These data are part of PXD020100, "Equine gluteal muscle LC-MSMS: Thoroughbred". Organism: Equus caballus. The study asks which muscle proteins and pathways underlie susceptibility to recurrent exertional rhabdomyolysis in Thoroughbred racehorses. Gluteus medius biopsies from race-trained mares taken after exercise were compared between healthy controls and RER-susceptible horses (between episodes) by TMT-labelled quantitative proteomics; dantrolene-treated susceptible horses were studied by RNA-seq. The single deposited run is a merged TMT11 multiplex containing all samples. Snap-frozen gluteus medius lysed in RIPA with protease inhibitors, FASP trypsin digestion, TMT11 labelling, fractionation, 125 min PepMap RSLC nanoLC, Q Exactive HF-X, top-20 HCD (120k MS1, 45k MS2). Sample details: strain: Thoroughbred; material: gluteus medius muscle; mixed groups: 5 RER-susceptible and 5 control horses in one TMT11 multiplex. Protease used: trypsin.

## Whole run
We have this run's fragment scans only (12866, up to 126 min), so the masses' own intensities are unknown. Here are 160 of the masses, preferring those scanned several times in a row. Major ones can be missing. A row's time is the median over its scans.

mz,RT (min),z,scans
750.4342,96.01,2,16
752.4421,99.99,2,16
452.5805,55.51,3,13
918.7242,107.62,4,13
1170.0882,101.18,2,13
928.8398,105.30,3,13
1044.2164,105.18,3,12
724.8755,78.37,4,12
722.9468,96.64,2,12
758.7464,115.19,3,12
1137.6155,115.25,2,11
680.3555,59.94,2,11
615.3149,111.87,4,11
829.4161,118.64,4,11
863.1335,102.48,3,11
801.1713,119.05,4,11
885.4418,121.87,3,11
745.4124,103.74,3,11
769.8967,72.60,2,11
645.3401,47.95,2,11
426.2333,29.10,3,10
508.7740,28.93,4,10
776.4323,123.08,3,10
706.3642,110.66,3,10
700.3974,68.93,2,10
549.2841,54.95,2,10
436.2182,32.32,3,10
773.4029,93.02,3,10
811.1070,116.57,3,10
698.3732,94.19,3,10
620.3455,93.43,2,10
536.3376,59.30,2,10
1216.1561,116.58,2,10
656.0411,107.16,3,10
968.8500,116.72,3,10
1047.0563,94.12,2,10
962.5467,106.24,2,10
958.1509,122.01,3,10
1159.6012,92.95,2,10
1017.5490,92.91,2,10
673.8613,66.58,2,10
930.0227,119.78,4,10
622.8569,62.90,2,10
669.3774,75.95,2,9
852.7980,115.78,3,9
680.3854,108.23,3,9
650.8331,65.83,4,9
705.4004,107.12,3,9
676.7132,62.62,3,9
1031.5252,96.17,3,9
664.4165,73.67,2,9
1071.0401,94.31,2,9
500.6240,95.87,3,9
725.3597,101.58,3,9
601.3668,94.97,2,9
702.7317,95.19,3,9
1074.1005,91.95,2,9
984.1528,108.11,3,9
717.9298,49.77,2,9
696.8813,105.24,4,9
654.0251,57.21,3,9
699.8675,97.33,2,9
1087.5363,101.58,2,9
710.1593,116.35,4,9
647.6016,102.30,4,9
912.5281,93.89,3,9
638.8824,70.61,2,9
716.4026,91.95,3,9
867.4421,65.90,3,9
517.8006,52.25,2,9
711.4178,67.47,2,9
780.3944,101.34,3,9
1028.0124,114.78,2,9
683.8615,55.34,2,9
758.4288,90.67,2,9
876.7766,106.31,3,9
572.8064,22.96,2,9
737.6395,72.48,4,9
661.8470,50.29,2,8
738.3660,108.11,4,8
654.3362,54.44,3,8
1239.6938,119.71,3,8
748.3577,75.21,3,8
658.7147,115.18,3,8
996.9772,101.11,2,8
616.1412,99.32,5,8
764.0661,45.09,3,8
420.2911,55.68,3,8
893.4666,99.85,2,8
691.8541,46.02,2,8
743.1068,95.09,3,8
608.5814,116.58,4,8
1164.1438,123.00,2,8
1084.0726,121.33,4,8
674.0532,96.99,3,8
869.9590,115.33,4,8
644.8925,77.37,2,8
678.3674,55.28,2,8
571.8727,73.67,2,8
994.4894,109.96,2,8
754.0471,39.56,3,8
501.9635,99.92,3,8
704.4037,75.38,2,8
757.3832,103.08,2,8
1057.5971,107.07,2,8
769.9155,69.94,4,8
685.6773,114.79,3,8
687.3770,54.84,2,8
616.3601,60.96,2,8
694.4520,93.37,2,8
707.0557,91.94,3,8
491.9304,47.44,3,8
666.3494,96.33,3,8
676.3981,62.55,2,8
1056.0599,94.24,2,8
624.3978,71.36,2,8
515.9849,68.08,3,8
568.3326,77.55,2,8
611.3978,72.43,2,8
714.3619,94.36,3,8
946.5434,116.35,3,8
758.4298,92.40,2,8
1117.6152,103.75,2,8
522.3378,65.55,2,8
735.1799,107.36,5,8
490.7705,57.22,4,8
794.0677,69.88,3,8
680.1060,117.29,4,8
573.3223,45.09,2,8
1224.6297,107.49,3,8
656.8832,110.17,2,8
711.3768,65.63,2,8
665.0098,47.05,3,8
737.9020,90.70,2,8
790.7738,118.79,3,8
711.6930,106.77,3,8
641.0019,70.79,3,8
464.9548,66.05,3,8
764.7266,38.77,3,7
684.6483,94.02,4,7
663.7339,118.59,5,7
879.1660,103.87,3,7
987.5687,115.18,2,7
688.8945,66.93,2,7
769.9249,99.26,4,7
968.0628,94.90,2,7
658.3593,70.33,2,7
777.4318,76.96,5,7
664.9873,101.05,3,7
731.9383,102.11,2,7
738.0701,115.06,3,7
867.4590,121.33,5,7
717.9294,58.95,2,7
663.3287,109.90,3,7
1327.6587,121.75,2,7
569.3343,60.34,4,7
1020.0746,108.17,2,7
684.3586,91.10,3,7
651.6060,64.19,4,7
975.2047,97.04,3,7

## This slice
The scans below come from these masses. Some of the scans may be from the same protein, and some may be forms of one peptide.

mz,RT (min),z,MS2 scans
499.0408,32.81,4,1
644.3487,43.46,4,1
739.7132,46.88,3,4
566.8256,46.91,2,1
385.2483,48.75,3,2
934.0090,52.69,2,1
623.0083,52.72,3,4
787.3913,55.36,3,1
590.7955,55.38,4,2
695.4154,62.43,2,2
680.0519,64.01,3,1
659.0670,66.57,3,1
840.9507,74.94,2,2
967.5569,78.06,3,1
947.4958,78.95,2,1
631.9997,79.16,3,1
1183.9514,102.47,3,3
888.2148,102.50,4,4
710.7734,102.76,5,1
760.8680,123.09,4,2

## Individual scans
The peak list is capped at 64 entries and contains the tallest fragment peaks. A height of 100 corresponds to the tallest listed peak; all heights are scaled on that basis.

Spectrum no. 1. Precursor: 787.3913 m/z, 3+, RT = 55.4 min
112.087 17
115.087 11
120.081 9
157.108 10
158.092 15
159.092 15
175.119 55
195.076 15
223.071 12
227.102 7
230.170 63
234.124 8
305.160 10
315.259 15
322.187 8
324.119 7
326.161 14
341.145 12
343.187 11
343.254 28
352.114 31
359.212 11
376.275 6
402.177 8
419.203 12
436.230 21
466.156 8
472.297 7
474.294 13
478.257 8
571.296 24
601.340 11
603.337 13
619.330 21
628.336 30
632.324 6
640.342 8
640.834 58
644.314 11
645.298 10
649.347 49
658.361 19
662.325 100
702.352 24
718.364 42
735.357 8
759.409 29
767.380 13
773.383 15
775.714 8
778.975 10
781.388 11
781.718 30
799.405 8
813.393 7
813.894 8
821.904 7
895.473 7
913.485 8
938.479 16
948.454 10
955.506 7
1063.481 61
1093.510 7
Rank 1: (+229.16)-LMEDTEDWRPRPGTGQSR (confident, 99%)
From: PDZ and LIM domain protein 7 (PDLIM7, A0A5F5PGQ0)
Fragment assignments:
230.17	whole tag
1063.48	b7
640.83	y11-NH3 2+
175.12	y1
649.35	y11 2+
718.36	b4
781.72	precursor-NH3 3+
343.25	b1
702.35	y7
112.09	imm R-NH3
938.48	y9-NH3
158.09	y1-NH3
315.26	a1
159.09	imm W
603.34	b3
474.29	b2
781.39	precursor-H2O 3+
343.19	int. WR
157.11	y1-H2O
948.45	b6
640.34	y11-H2O 2+
478.26	y9 2+
813.89	y14-NH3 2+ isotope
821.90	y14 2+
813.39	y14-NH3 2+
955.51	y9

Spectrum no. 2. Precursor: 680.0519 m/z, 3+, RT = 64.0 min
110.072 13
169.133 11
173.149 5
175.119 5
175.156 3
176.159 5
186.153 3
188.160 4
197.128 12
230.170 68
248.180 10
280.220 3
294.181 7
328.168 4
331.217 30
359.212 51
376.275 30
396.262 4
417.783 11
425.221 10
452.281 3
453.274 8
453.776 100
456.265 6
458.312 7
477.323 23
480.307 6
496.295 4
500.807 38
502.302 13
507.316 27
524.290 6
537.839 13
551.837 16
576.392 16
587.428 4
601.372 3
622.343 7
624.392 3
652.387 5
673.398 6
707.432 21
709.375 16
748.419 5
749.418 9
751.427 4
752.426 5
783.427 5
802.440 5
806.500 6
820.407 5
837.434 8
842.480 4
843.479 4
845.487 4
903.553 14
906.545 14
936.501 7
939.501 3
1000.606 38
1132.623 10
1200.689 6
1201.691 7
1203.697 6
Rank 1: (+229.16)-K(+229.16)FGDPVVQSDMK(+229.16) (confident, 99%)
From: Heat shock protein family A (Hsp70) member 1B (HSPA1B, A0A9L0T578)
Fragment assignments:
453.78	b4 2+
230.17	whole tag
376.28	y1
507.32	y2
709.38	y4
551.84	b6 2+
906.55	b4
502.30	b5 2+
1132.62	y8
837.43	y5
936.50	y6
622.34	y3
820.41	y5-NH3
396.26	b3 2+
587.43	b1
601.37	b7 2+
Likely co-fragmented peptide: (+229.16)-EPPVMVTK(+229.16) (2+, m/z 679.90): b2 456.27, y2 477.32, y3 576.39, b4 652.39, y4 707.43, b5 783.43, y5 806.50, y6 903.55, y7 1000.61

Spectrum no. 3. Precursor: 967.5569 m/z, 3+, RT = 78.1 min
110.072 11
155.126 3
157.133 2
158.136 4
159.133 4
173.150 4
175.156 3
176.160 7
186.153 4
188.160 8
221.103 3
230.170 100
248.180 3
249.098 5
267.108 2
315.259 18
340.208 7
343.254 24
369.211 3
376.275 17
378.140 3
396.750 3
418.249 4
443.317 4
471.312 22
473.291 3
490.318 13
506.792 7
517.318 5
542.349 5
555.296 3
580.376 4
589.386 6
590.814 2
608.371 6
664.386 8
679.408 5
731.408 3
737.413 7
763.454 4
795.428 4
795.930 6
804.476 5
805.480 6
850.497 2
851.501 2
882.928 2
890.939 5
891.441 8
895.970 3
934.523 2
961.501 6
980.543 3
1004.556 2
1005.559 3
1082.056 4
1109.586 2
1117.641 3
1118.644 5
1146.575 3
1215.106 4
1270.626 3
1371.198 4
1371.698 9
Rank 1: (+229.16)-AGLAHLYGIAGTVNVTGDEVK(+229.16)K(+229.16) (probable, 90%)
From: Fructose-1,6-bisphosphatase isozyme 2 (FBP2, F6YTD3)
Fragment assignments:
230.17	whole tag
471.31	b3
376.28	y1
110.07	imm H
506.79	b8 2+
340.21	b5 2+
542.35	b4
679.41	b5
443.32	a3
396.75	b6 2+
Likely co-fragmented peptide: (+229.16)-LQHELEEAEERADIAESQVNK(+229.16) (3+, m/z 966.16): y2 490.32, y3 589.39, b3 608.37, b4 737.41, y5 804.48, b5 850.50, y7 1004.56, y8 1117.64

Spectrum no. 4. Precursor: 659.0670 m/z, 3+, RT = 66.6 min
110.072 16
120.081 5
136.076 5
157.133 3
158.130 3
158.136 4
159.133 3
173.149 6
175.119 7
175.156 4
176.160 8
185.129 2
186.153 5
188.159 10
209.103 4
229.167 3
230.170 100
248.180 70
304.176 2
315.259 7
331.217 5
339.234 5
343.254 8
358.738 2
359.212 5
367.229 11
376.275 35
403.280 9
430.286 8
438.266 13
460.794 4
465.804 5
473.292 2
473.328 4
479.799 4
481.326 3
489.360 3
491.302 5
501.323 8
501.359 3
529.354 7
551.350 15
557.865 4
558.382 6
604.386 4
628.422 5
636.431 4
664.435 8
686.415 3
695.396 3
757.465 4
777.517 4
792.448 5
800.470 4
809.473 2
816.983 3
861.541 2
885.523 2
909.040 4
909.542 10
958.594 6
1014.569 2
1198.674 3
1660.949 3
Rank 1: (+229.16)-LSVVEQEK(+229.16)IDK(+229.16) (confident, 99%)
From: phosphopyruvate hydratase (ENO1, A0A3Q2IEM4)
Fragment assignments:
230.17	whole tag
376.28	y1
430.29	b2
343.25	b1
315.26	a1
529.35	b3
491.30	y2
628.42	b4
604.39	y3
800.47	b10 2+
757.47	b5
481.33	y4 2+
501.36	a3
686.42	b8 2+
816.98	y10 2+
1014.57	b7
473.29	y2-H2O
885.52	b6

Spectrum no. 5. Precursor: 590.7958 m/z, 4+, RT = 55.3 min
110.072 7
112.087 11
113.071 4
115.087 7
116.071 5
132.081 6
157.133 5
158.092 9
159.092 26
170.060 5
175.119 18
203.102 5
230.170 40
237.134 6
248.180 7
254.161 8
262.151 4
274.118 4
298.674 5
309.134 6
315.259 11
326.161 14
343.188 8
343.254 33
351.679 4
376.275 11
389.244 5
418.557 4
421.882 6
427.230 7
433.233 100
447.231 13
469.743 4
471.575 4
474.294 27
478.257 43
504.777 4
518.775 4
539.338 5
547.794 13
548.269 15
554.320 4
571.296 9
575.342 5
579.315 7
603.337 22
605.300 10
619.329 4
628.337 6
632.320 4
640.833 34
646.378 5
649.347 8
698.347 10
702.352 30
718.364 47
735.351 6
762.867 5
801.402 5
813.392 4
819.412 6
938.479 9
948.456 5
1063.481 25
Same neutral mass as scan 1, in a different charge state and at about the same time. Recurring here: that scan's b3, b4, b6, b7, y1, y7, y9 2+ and y11 2+.
Rank 1: (+229.16)-LMEDTEDWRPRPGTGQSR (confident, 99%)
From: PDZ and LIM domain protein 7 (PDLIM7, A0A5F5PGQ0)
Fragment assignments:
433.23	y11 3+
718.36	b4
478.26	y9 2+
230.17	whole tag
640.83	y11-NH3 2+
343.25	b1
702.35	y7
474.29	b2
159.09	imm W
1063.48	b7
603.34	b3
175.12	y1
447.23	y4
547.79	y10-NH3 2+
112.09	imm R-NH3
315.26	a1
698.35	y12-NH3 2+
605.30	y6
938.48	y9-NH3
158.09	y1-NH3
649.35	y11 2+
254.16	int. RP
343.19	int. WR
819.41	b5
575.34	a3
948.46	b6
762.87	y13-NH3 2+
801.40	b5-H2O
813.39	y14-NH3 2+
351.68	y7 2+
471.58	y12 3+
262.15	y2
469.74	y9-NH3 2+

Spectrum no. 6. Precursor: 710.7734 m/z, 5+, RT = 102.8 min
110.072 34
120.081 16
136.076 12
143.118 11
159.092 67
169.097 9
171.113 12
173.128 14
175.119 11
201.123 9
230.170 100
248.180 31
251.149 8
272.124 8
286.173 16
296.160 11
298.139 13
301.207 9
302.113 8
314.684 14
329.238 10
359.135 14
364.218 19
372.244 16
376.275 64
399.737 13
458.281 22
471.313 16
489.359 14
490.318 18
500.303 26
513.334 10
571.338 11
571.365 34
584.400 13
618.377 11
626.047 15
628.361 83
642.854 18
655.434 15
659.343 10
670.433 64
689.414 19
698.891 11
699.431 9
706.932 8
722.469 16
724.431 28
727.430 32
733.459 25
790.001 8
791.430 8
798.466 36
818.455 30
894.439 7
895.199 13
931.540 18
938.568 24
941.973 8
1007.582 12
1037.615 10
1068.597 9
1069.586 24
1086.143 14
Rank 1: (+229.16)-AAQAGVAVGDWVLSIDGENAGGLTHIEAQNK(+229.16) (confident, 99%)
From: PDZ and LIM domain protein 7 (PDLIM7, A0A5F5PGQ0)
Fragment assignments:
230.17	whole tag
628.36	b5
159.09	imm W
376.28	y1
798.47	b7
110.07	imm H
727.43	b6
818.46	y5
500.30	b3
1069.59	b10
689.41	y4
490.32	y2
931.54	y6
372.24	b2
173.13	int. LS-CO
359.14	int. GDW
171.11	int. VA
618.38	y3
143.12	int. VA-CO
571.34	b4
698.89	y11 2+
699.43	a6
201.12	int. LS
1068.60	y7
301.21	b1
272.12	int. VGD
251.15	int. HI
941.97	y16 2+
302.11	int. DW
791.43	y13 2+

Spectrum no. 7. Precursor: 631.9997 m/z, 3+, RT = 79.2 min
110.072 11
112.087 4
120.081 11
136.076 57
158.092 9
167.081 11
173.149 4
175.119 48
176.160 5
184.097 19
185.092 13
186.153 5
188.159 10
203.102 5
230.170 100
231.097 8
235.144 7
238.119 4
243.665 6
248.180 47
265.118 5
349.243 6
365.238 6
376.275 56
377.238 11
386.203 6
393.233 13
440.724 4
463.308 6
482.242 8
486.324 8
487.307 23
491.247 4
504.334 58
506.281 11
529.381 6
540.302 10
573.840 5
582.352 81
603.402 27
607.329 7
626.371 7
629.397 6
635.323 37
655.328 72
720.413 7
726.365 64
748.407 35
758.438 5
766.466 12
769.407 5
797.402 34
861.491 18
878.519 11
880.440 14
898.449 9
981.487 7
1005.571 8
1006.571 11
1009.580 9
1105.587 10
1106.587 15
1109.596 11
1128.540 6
Rank 1: (+229.16)-YFDAATTEYVQK(+229.16) (confident, 99%)
From: Fructose-1,6-bisphosphatase isozyme 2 (FBP2, F6YTD3)
Fragment assignments:
230.17	whole tag
655.33	b3
726.37	b4
504.33	y2
136.08	imm Y
376.28	y1
797.40	b5
603.40	y3
487.31	y2-NH3
880.44	b6-H2O
393.23	b1
185.09	int. TT-H2O
766.47	y4
120.08	imm F
540.30	b2
898.45	b6
231.10	int. TE
486.32	y2-H2O
981.49	b7-H2O
365.24	a1
1128.54	b8
203.10	int. TT
769.41	a5

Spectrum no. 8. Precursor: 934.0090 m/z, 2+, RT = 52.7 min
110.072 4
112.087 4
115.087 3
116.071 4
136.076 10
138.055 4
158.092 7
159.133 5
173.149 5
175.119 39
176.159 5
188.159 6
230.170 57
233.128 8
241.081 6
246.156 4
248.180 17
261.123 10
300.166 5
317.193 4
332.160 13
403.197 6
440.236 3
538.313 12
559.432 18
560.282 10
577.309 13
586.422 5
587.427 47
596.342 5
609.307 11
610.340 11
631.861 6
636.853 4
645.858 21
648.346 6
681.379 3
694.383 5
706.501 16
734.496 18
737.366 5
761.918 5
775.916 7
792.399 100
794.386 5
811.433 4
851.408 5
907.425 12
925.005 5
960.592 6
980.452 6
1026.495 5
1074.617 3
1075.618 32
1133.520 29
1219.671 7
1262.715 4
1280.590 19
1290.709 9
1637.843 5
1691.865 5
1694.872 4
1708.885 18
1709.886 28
Rank 1: (+229.16)-K(+229.16)FPEDGSAPYAAR (confident, 99%)
From: Fructose-1,6-bisphosphatase isozyme 2 (FBP2, F6YTD3)
Fragment assignments:
792.40	y8
230.17	whole tag
587.43	b1
175.12	y1
1075.62	b5
1133.52	y11
645.86	b8 2+
1280.59	y12
734.50	b2
559.43	a1
706.50	a2
577.31	y5
332.16	int. APY
907.43	y9
610.34	b7 2+
136.08	imm Y
261.12	int. PY
560.28	y5-NH3
1290.71	b8
233.13	int. PY-CO
775.92	b10 2+
158.09	y1-NH3
1219.67	b7
403.20	int. APYA
648.35	y6
960.59	b4
925.01	precursor-H2O 2+
694.38	b9 2+
300.17	y3-NH3
1262.72	a8
636.85	b8-H2O 2+
112.09	imm R-NH3
317.19	y3
246.16	y2
811.43	b11 2+

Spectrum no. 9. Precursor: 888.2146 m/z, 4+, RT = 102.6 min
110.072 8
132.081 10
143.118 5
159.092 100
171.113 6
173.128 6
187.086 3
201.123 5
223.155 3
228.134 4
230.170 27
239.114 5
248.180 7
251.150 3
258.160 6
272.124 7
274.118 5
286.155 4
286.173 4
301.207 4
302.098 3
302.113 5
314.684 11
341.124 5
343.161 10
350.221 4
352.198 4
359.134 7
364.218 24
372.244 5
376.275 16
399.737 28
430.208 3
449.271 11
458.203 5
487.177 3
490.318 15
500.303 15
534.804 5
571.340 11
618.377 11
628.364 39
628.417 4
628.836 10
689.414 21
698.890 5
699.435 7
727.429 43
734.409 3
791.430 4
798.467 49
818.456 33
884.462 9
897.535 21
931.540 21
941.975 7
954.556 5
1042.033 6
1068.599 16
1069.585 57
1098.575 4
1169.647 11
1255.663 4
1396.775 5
Same neutral mass as scan 6, at another charge and at about the same time. Recurring here: that scan's y3, y4, y5, y6, y7, y11 2+, y13 2+ and y16 2+.
Rank 1: (+229.16)-AAQAGVAVGDWVLSIDGENAGGLTHIEAQNK(+229.16) (confident, 99%)
From: PDZ and LIM domain protein 7 (PDLIM7, A0A5F5PGQ0)
Fragment assignments:
159.09	imm W
1069.59	b10
798.47	b7
727.43	b6
628.36	b5
818.46	y5
230.17	whole tag
897.54	b8
689.41	y4
931.54	y6
376.28	y1
1068.60	y7
490.32	y2
500.30	b3
618.38	y3
571.34	b4
1169.65	y8
343.16	int. AVGD
884.46	y15 2+
110.07	imm H
272.12	int. VGD
941.98	y16 2+
699.44	a6
359.13	int. GDW
173.13	int. LS-CO
258.16	int. WV-CO
1042.03	y18 2+
171.11	int. VA
201.12	int. LS
1396.78	y11
372.24	b2
954.56	b9
534.80	y7 2+
458.20	int. VGDW
302.11	int. DW
143.12	int. VA-CO
239.11	int. TH
274.12	int. DW-CO
698.89	y11 2+
1255.66	b11
286.16	int. WV
301.21	b1
791.43	y13 2+
228.13	int. AGV
1098.58	y19 2+
352.20	int. LTH
223.16	int. HI-CO
251.15	int. HI
734.41	y12 2+
302.10	int. DGE

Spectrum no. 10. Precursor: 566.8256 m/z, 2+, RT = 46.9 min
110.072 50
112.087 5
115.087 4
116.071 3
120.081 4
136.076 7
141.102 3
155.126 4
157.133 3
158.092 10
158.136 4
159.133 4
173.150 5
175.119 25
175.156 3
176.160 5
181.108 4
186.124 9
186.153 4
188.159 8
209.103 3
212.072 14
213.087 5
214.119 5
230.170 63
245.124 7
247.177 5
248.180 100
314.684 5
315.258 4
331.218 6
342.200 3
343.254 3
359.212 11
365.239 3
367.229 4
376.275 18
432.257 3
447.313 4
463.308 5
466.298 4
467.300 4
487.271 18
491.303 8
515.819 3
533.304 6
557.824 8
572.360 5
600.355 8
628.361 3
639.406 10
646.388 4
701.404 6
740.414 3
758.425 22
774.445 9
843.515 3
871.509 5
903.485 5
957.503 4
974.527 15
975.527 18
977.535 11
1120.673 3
Rank 1: (+229.16)-EQITGLSR (confident, 99%)
From: Dystroglycan 1 (DAG1, A0A9L0RPA3)
Fragment assignments:
230.17	whole tag
175.12	y1
758.43	b5
487.27	b2
359.21	b1
158.09	y1-NH3
774.45	y7
600.36	b3
557.82	precursor-H2O 2+
245.12	y2-NH3
331.22	a1
701.40	b4
533.30	y5
871.51	b6
112.09	imm R-NH3
572.36	a3
646.39	y6
740.41	b5-H2O
432.26	y4
843.52	a6

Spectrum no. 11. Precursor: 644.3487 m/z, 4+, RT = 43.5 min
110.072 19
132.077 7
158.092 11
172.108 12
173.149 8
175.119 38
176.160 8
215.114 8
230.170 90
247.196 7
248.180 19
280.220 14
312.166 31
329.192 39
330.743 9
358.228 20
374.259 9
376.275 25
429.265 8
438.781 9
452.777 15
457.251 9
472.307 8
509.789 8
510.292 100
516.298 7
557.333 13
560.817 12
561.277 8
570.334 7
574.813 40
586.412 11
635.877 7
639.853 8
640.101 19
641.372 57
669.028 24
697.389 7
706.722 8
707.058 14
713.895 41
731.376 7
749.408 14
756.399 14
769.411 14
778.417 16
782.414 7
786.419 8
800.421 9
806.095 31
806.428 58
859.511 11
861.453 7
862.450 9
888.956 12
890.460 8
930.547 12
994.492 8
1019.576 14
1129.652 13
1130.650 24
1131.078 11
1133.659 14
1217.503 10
Rank 1: (+229.16)-K(+229.16)TSEDEPSEK(+229.16)DALQPGR (confident, 99%)
From: Fructose-1,6-bisphosphatase isozyme 2 (FBP2, F6YTD3)
Fragment assignments:
510.29	b5 2+
230.17	whole tag
641.37	y6
713.90	y11 2+
574.81	b6 2+
329.19	y3
175.12	y1
312.17	y3-NH3
669.03	b12 3+
640.10	precursor-NH3 4+
778.42	y12 2+
452.78	b4 2+
1019.58	b5
707.06	b13 3+ isotope
769.41	y12-H2O 2+
749.41	b14 3+
756.40	y7
557.33	y8 2+
158.09	y1-NH3
457.25	y4
706.72	b13 3+
639.85	precursor-H2O 4+
786.42	int. PSEK(+229.16)D
994.49	y16 2+
215.11	y2-NH3
570.33	y5
731.38	b9 2+

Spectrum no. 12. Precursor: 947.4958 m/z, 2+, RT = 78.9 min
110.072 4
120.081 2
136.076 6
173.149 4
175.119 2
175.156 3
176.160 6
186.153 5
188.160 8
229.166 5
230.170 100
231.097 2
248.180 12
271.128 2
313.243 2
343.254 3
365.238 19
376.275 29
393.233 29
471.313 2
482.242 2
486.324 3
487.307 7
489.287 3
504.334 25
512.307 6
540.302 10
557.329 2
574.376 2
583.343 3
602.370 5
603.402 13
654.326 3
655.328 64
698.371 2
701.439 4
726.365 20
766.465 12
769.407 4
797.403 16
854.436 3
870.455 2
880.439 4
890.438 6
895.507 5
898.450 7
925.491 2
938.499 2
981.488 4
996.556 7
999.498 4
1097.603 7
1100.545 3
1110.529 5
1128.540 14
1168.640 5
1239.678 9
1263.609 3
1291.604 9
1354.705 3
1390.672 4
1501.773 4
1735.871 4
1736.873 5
Same neutral mass as scan 7, in a different charge state and at about the same time. The peaks in common include that scan's b4, b5, b6, b8, y1, y2, y3 and y4.
Rank 1: (+229.16)-YFDAATTEYVQK(+229.16) (confident, 99%)
From: Fructose-1,6-bisphosphatase isozyme 2 (FBP2, F6YTD3)
Fragment assignments:
230.17	whole tag
655.33	b3
376.28	y1
393.23	b1
504.33	y2
726.37	b4
365.24	a1
797.40	b5
1128.54	b8
603.40	y3
766.47	y4
540.30	b2
1239.68	y9
1291.60	b9
898.45	b6
996.56	y6
1097.60	y7
487.31	y2-NH3
512.31	a2
136.08	imm Y
895.51	y5
1168.64	y8
1110.53	b8-H2O
1390.67	b10
880.44	b6-H2O
999.50	b7
981.49	b7-H2O
769.41	a5
1501.77	y11
1354.71	y10
1263.61	a9
1100.55	a8
486.32	y2-H2O
938.50	precursor-H2O 2+
870.46	a6
698.37	a4
120.08	imm F
231.10	int. TE

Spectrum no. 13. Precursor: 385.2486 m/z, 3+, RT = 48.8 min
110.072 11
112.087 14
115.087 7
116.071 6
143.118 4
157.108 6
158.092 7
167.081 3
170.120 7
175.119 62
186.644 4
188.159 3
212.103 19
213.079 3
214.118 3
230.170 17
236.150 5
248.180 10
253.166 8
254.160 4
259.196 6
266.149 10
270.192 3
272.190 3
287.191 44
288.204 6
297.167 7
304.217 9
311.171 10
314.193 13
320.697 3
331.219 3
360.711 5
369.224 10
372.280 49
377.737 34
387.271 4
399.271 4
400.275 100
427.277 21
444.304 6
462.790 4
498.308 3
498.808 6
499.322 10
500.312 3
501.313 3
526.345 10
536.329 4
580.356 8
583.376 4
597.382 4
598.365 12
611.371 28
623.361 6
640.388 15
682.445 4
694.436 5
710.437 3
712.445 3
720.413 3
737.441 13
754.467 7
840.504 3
Rank 1: (+229.16)-GIPNVLRR (confident, 99%)
From: Cytochrome b-c1 complex subunit 8 (UQCRQ, A0A3Q2HF92)
Fragment assignments:
400.28	b2
175.12	y1
372.28	a2
287.19	b1
377.74	y6 2+
611.37	b4
427.28	y3-NH3
212.10	int. PN
230.17	whole tag
640.39	y5-NH3
112.09	imm R-NH3
737.44	y6-NH3
314.19	y2-NH3
311.17	int. PNV
526.35	y4-NH3
369.22	y6-NH3 2+
580.36	int. PNVLR
158.09	y1-NH3
754.47	y6
259.20	a1
157.11	y1-H2O
444.30	y3
583.38	a4
682.45	a5
710.44	b5
272.19	y4 2+
270.19	int. LR
331.22	y2
214.12	int. NV
320.70	y5-NH3 2+

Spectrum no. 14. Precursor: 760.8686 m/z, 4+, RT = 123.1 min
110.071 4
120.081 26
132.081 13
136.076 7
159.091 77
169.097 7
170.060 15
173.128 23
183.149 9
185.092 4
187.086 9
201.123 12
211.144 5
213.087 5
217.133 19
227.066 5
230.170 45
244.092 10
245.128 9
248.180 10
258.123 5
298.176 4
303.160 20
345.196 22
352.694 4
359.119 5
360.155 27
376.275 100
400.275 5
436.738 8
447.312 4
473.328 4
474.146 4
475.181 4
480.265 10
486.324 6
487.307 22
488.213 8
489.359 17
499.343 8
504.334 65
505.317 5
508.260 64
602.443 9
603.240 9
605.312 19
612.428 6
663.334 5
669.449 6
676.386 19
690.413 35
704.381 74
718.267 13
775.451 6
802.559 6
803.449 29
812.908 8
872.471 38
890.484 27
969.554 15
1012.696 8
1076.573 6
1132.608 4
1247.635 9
Rank 1: (+229.16)-DYPVVSIEDPFDQDDWEAWQK(+229.16) (confident, 98%)
From: phosphopyruvate hydratase (ENO1, A0A3Q2IEM4)
Fragment assignments:
376.28	y1
159.09	imm W
704.38	b4
504.33	y2
508.26	b2
230.17	whole tag
872.47	b6-H2O
690.41	y3
803.45	b5
890.48	b6
360.16	int. DPF
120.08	imm F
173.13	int. SI-CO
487.31	y2-NH3
345.20	b1
217.13	int. PF-CO
605.31	b3
676.39	a4
718.27	int. PFDQDD
201.12	int. SI
480.27	a2
244.09	int. DQ
1247.64	b9
603.24	int. PFDQD
245.13	int. PF
488.21	int. PFDQ
136.08	imm Y
775.45	a5
486.32	y2-H2O
1076.57	y6
359.12	int. DQD
213.09	int. DP
258.12	int. AW
1132.61	b8
474.15	int. DQDD
185.09	int. DP-CO
475.18	int. DPFD

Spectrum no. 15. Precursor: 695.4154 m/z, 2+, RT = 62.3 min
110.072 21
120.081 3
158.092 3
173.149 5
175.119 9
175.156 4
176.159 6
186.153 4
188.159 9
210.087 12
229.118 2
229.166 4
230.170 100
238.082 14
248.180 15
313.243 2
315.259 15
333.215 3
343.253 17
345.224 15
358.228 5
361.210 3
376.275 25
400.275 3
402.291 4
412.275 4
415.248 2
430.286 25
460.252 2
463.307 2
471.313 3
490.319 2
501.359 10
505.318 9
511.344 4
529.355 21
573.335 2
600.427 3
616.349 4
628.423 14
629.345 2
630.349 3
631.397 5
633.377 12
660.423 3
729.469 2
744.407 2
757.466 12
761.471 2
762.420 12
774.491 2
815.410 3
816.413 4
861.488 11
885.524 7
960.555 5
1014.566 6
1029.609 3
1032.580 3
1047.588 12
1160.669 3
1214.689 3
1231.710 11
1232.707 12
Against scan 4, this peptide measures about 585.36 Da lighter. The peaks in common include that scan's b1, b2, b3, b4, b5, b6, b7 and y1.
Rank 1: (+229.16)-LSVVEQEK(+229.16) (confident, 99%)
From: phosphopyruvate hydratase (ENO1, A0A3Q2IEM4)
Fragment assignments:
230.17	whole tag
430.29	b2
376.28	y1
529.36	b3
343.25	b1
315.26	a1
628.42	b4
762.42	y4
1047.59	y7
757.47	b5
633.38	y3
861.49	y5
501.36	a3
505.32	y2
885.52	b6
1014.57	b7
960.56	y6
511.34	b3-H2O
402.29	a2
412.28	b2-H2O
616.35	y3-NH3
600.43	a4
744.41	y4-H2O
729.47	a5
229.12	int. VE

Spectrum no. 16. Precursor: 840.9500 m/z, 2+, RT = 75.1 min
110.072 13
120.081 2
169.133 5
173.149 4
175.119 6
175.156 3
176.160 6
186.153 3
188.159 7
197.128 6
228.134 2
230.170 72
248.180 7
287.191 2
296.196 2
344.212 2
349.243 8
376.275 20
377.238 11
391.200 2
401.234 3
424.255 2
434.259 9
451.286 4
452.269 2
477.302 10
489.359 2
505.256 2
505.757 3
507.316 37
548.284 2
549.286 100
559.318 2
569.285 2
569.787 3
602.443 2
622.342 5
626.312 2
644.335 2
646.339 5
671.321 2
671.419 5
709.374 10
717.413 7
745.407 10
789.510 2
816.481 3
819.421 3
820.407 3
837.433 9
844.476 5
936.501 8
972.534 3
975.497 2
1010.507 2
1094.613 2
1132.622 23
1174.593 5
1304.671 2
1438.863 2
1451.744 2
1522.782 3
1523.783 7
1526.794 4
Relative to scan 2, this peptide measures about 357.25 Da lighter. Shared peaks include that scan's y1, y2, y3, y4, y5, y6 and y8. Moved by the same mass: scan 2's b4 to 549.29 (b3 here).
Rank 1: (+229.16)-FGDPVVQSDMK(+229.16) (confident, 99%)
From: Heat shock protein family A (Hsp70) member 1B (HSPA1B, A0A9L0T578)
Fragment assignments:
549.29	b3
230.17	whole tag
507.32	y2
1132.62	y8
376.28	y1
377.24	b1
709.37	y4
745.41	b5
434.26	b2
837.43	y5
349.24	a1
936.50	y6
717.41	a5
197.13	int. PV
844.48	b6
1174.59	b9
646.34	b4
169.13	int. PV-CO
622.34	y3
820.41	y5-NH3
972.53	b7
816.48	a6
819.42	y5-H2O
296.20	int. PVV
626.31	int. PVVQSD
1304.67	y10
228.13	int. VQ
120.08	imm F
424.26	int. PVVQ

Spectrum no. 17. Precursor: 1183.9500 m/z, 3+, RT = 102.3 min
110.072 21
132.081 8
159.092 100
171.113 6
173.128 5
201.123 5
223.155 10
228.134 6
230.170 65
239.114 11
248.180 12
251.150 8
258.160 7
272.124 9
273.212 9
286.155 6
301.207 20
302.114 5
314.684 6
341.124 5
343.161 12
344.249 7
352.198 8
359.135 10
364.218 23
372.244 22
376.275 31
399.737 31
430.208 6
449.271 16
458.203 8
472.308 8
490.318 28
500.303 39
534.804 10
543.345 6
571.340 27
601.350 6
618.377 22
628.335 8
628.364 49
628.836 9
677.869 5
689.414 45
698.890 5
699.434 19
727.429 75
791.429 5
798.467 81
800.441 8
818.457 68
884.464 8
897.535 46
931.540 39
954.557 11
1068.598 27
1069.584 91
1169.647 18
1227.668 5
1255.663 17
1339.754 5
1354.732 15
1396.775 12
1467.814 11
Same neutral mass as scan 9, at another charge and at about the same time. The peaks in common include that scan's y6, y7, y7 2+, y8, y11, y11 2+, y13 2+ and y15 2+.
Rank 1: (+229.16)-AAQAGVAVGDWVLSIDGENAGGLTHIEAQNK(+229.16) (confident, 99%)
From: PDZ and LIM domain protein 7 (PDLIM7, A0A5F5PGQ0)
Fragment assignments:
159.09	imm W
1069.58	b10
798.47	b7
727.43	b6
818.46	y5
230.17	whole tag
628.36	b5
897.54	b8
689.41	y4
500.30	b3
931.54	y6
376.28	y1
490.32	y2
571.34	b4
1068.60	y7
618.38	y3
372.24	b2
110.07	imm H
301.21	b1
699.43	a6
1169.65	y8
1255.66	b11
1354.73	b12
1396.78	y11
343.16	int. AVGD
239.11	int. TH
1467.81	b13
954.56	b9
359.14	int. GDW
223.16	int. HI-CO
534.80	y7 2+
273.21	a1
272.12	int. VGD
458.20	int. VGDW
251.15	int. HI
800.44	y5-H2O
352.20	int. LTH
884.46	y15 2+
472.31	a3
258.16	int. WV-CO
344.25	a2
228.13	int. AGV
171.11	int. VA
601.35	y3-NH3
543.35	a4
286.16	int. WV
201.12	int. LS
1339.75	y10
302.11	int. DW
1227.67	a11
173.13	int. LS-CO
791.43	y13 2+
698.89	y11 2+

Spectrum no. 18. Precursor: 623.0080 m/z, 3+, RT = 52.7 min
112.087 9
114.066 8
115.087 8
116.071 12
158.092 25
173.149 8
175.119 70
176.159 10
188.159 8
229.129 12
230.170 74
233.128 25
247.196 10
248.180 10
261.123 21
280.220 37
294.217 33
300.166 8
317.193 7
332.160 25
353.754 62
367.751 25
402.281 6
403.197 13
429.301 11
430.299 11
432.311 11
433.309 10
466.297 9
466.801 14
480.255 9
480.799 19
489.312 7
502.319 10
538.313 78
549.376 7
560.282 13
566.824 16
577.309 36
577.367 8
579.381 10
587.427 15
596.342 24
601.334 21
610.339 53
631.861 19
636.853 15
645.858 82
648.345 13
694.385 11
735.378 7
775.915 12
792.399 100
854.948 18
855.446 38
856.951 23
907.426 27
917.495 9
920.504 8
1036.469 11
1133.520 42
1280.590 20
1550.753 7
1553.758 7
The same neutral mass as scan 8, at another charge and at about the same time. The peaks in common include scan 8's y1, y3, y5, y6, y8, y9, y11 and y12.
Rank 1: (+229.16)-K(+229.16)FPEDGSAPYAAR (confident, 99%)
From: Fructose-1,6-bisphosphatase isozyme 2 (FBP2, F6YTD3)
Fragment assignments:
792.40	y8
645.86	b8 2+
538.31	b5 2+
230.17	whole tag
175.12	y1
610.34	b7 2+
1133.52	y11
577.31	y5
294.22	b1 2+
907.43	y9
158.09	y1-NH3
233.13	int. PY-CO
332.16	int. APY
367.75	b2 2+
261.12	int. PY
601.33	b7-H2O 2+
1280.59	y12
480.80	b4 2+
566.82	b6 2+
636.85	b8-H2O 2+
587.43	b1
648.35	y6
560.28	y5-NH3
403.20	int. APYA
775.92	b10 2+
229.13	y2-NH3
1036.47	y10
694.39	b9 2+
480.26	y4
112.09	imm R-NH3
300.17	y3-NH3
317.19	y3
735.38	y7

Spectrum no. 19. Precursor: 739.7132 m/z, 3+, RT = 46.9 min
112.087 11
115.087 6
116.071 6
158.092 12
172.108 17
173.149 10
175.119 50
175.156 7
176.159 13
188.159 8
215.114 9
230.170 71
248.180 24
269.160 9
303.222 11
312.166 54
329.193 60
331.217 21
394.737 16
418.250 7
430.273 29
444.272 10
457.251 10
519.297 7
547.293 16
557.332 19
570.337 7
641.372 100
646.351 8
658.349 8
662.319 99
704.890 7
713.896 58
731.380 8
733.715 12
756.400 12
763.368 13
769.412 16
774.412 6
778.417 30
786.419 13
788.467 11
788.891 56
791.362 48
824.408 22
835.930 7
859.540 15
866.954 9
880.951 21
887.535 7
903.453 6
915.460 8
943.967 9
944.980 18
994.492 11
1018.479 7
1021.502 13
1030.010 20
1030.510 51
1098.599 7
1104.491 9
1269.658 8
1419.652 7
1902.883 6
Against scan 11, the neutral mass is about 357.25 Da lighter. The peaks in common include scan 11's y3, y4, y5, y6, y7, y8 2+, y11 2+ and y12 2+. Shifted by that mass: that scan's b5 to 662.32 (b4 here).
Rank 1: (+229.16)-TSEDEPSEK(+229.16)DALQPGR (confident, 99%)
From: Fructose-1,6-bisphosphatase isozyme 2 (FBP2, F6YTD3)
Fragment assignments:
641.37	y6
662.32	b4
230.17	whole tag
329.19	y3
713.90	y11 2+
788.89	b10 2+
312.17	y3-NH3
175.12	y1
791.36	b5
778.42	y12 2+
824.41	b11 2+
880.95	b12 2+
331.22	b1
557.33	y8 2+
944.98	b13 2+
547.29	b3
769.41	y12-H2O 2+
786.42	int. PSEK(+229.16)D
763.37	a5
756.40	y7
733.72	precursor-H2O 3+
158.09	y1-NH3
303.22	a1
112.09	imm R-NH3
457.25	y4
215.11	y2-NH3
943.97	y15 2+
1104.49	b8
731.38	b9 2+
835.93	y13 2+
418.25	b2
519.30	a3
570.34	y5
704.89	y11-H2O 2+

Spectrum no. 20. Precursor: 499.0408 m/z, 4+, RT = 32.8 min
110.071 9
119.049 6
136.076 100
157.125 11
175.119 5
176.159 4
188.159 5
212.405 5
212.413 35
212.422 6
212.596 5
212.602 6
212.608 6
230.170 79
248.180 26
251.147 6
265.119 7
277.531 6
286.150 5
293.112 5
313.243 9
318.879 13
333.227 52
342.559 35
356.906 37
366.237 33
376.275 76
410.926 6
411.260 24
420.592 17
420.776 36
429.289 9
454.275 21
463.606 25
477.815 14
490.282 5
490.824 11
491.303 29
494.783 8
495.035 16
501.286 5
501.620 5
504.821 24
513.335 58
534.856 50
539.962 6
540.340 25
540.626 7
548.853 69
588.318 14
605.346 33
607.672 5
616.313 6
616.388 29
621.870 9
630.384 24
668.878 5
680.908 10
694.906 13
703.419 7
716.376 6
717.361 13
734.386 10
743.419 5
Rank 1: (+229.16)-RK(+229.16)NPAAYENDK(+229.16) (confident, 99%)
From: Cytochrome b-c1 complex subunit 8 (UQCRQ, A0A3Q2HF92)
Fragment assignments:
136.08	imm Y
230.17	whole tag
376.28	y1
548.85	b6 2+
513.34	b5 2+
420.78	b3-NH3 2+
342.56	b5 3+
366.24	b6 3+
605.35	y3
491.30	y2
463.61	b8 3+
540.34	b6-NH3 2+
630.38	b7 2+
504.82	b5-NH3 2+
420.59	b7 3+
495.04	precursor-NH3 4+ isotope
477.82	b4 2+
588.32	y3-NH3
717.36	y4-NH3
694.91	b8 2+
318.88	b4 3+
734.39	y4
429.29	b3 2+
621.87	b7-NH3 2+
494.78	precursor-NH3 4+
265.12	int. YE-CO
539.96	b10 3+
716.38	y4-H2O
501.62	b9 3+
743.42	b9-NH3 2+
293.11	int. YE

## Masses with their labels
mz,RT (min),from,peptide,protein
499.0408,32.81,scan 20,(+229.16)-RK(+229.16)NPAAYENDK(+229.16),UQCRQ
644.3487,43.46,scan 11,(+229.16)-K(+229.16)TSEDEPSEK(+229.16)DALQPGR,FBP2
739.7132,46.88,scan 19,(+229.16)-TSEDEPSEK(+229.16)DALQPGR,FBP2
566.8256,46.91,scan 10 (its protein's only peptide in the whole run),(+229.16)-EQITGLSR,DAG1 (rests on one peptide)
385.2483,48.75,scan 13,(+229.16)-GIPNVLRR,UQCRQ
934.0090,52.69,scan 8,(+229.16)-K(+229.16)FPEDGSAPYAAR,FBP2
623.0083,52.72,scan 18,(+229.16)-K(+229.16)FPEDGSAPYAAR,FBP2
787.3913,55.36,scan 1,(+229.16)-LMEDTEDWRPRPGTGQSR,PDLIM7
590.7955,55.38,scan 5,(+229.16)-LMEDTEDWRPRPGTGQSR,PDLIM7
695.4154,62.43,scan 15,(+229.16)-LSVVEQEK(+229.16),ENO1
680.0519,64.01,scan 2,(+229.16)-K(+229.16)FGDPVVQSDMK(+229.16),HSPA1B
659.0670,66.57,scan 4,(+229.16)-LSVVEQEK(+229.16)IDK(+229.16),ENO1
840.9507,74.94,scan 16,(+229.16)-FGDPVVQSDMK(+229.16),HSPA1B
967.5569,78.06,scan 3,(+229.16)-AGLAHLYGIAGTVNVTGDEVK(+229.16)K(+229.16),FBP2
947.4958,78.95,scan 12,(+229.16)-YFDAATTEYVQK(+229.16),FBP2
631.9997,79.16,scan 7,(+229.16)-YFDAATTEYVQK(+229.16),FBP2
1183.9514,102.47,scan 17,(+229.16)-AAQAGVAVGDWVLSIDGENAGGLTHIEAQNK(+229.16),PDLIM7
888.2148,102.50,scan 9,(+229.16)-AAQAGVAVGDWVLSIDGENAGGLTHIEAQNK(+229.16),PDLIM7
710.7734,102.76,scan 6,(+229.16)-AAQAGVAVGDWVLSIDGENAGGLTHIEAQNK(+229.16),PDLIM7
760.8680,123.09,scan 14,(+229.16)-DYPVVSIEDPFDQDDWEAWQK(+229.16),ENO1

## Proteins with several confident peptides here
- Scans 1, 5, 6, 9 and 17: 2 peptides of PDZ and LIM domain protein 7 (PDLIM7, A0A5F5PGQ0). These scans cover residues 57-87 and 166-183 of its 476 residues.
- Scans 2 and 16: 2 peptides of Heat shock protein family A (Hsp70) member 1B (HSPA1B, A0A9L0T578). These scans cover residues 77-88 of its 661 residues.
- Scans 3, 7, 8, 11, 12, 18 and 19: 5 peptides of Fructose-1,6-bisphosphatase isozyme 2 (FBP2, F6YTD3). These scans cover residues 52-73, 142-158, 219-230 and 232-244 of its 361 residues.
- Scans 4, 14 and 15: 3 peptides of phosphopyruvate hydratase (ENO1, A0A3Q2IEM4). These scans cover residues 205-215 and 409-429 of its 557 residues.
- Scans 13 and 20: 2 peptides of Cytochrome b-c1 complex subunit 8 (UQCRQ, A0A3Q2HF92). These scans cover residues 135-142 and 173-183 of its 183 residues.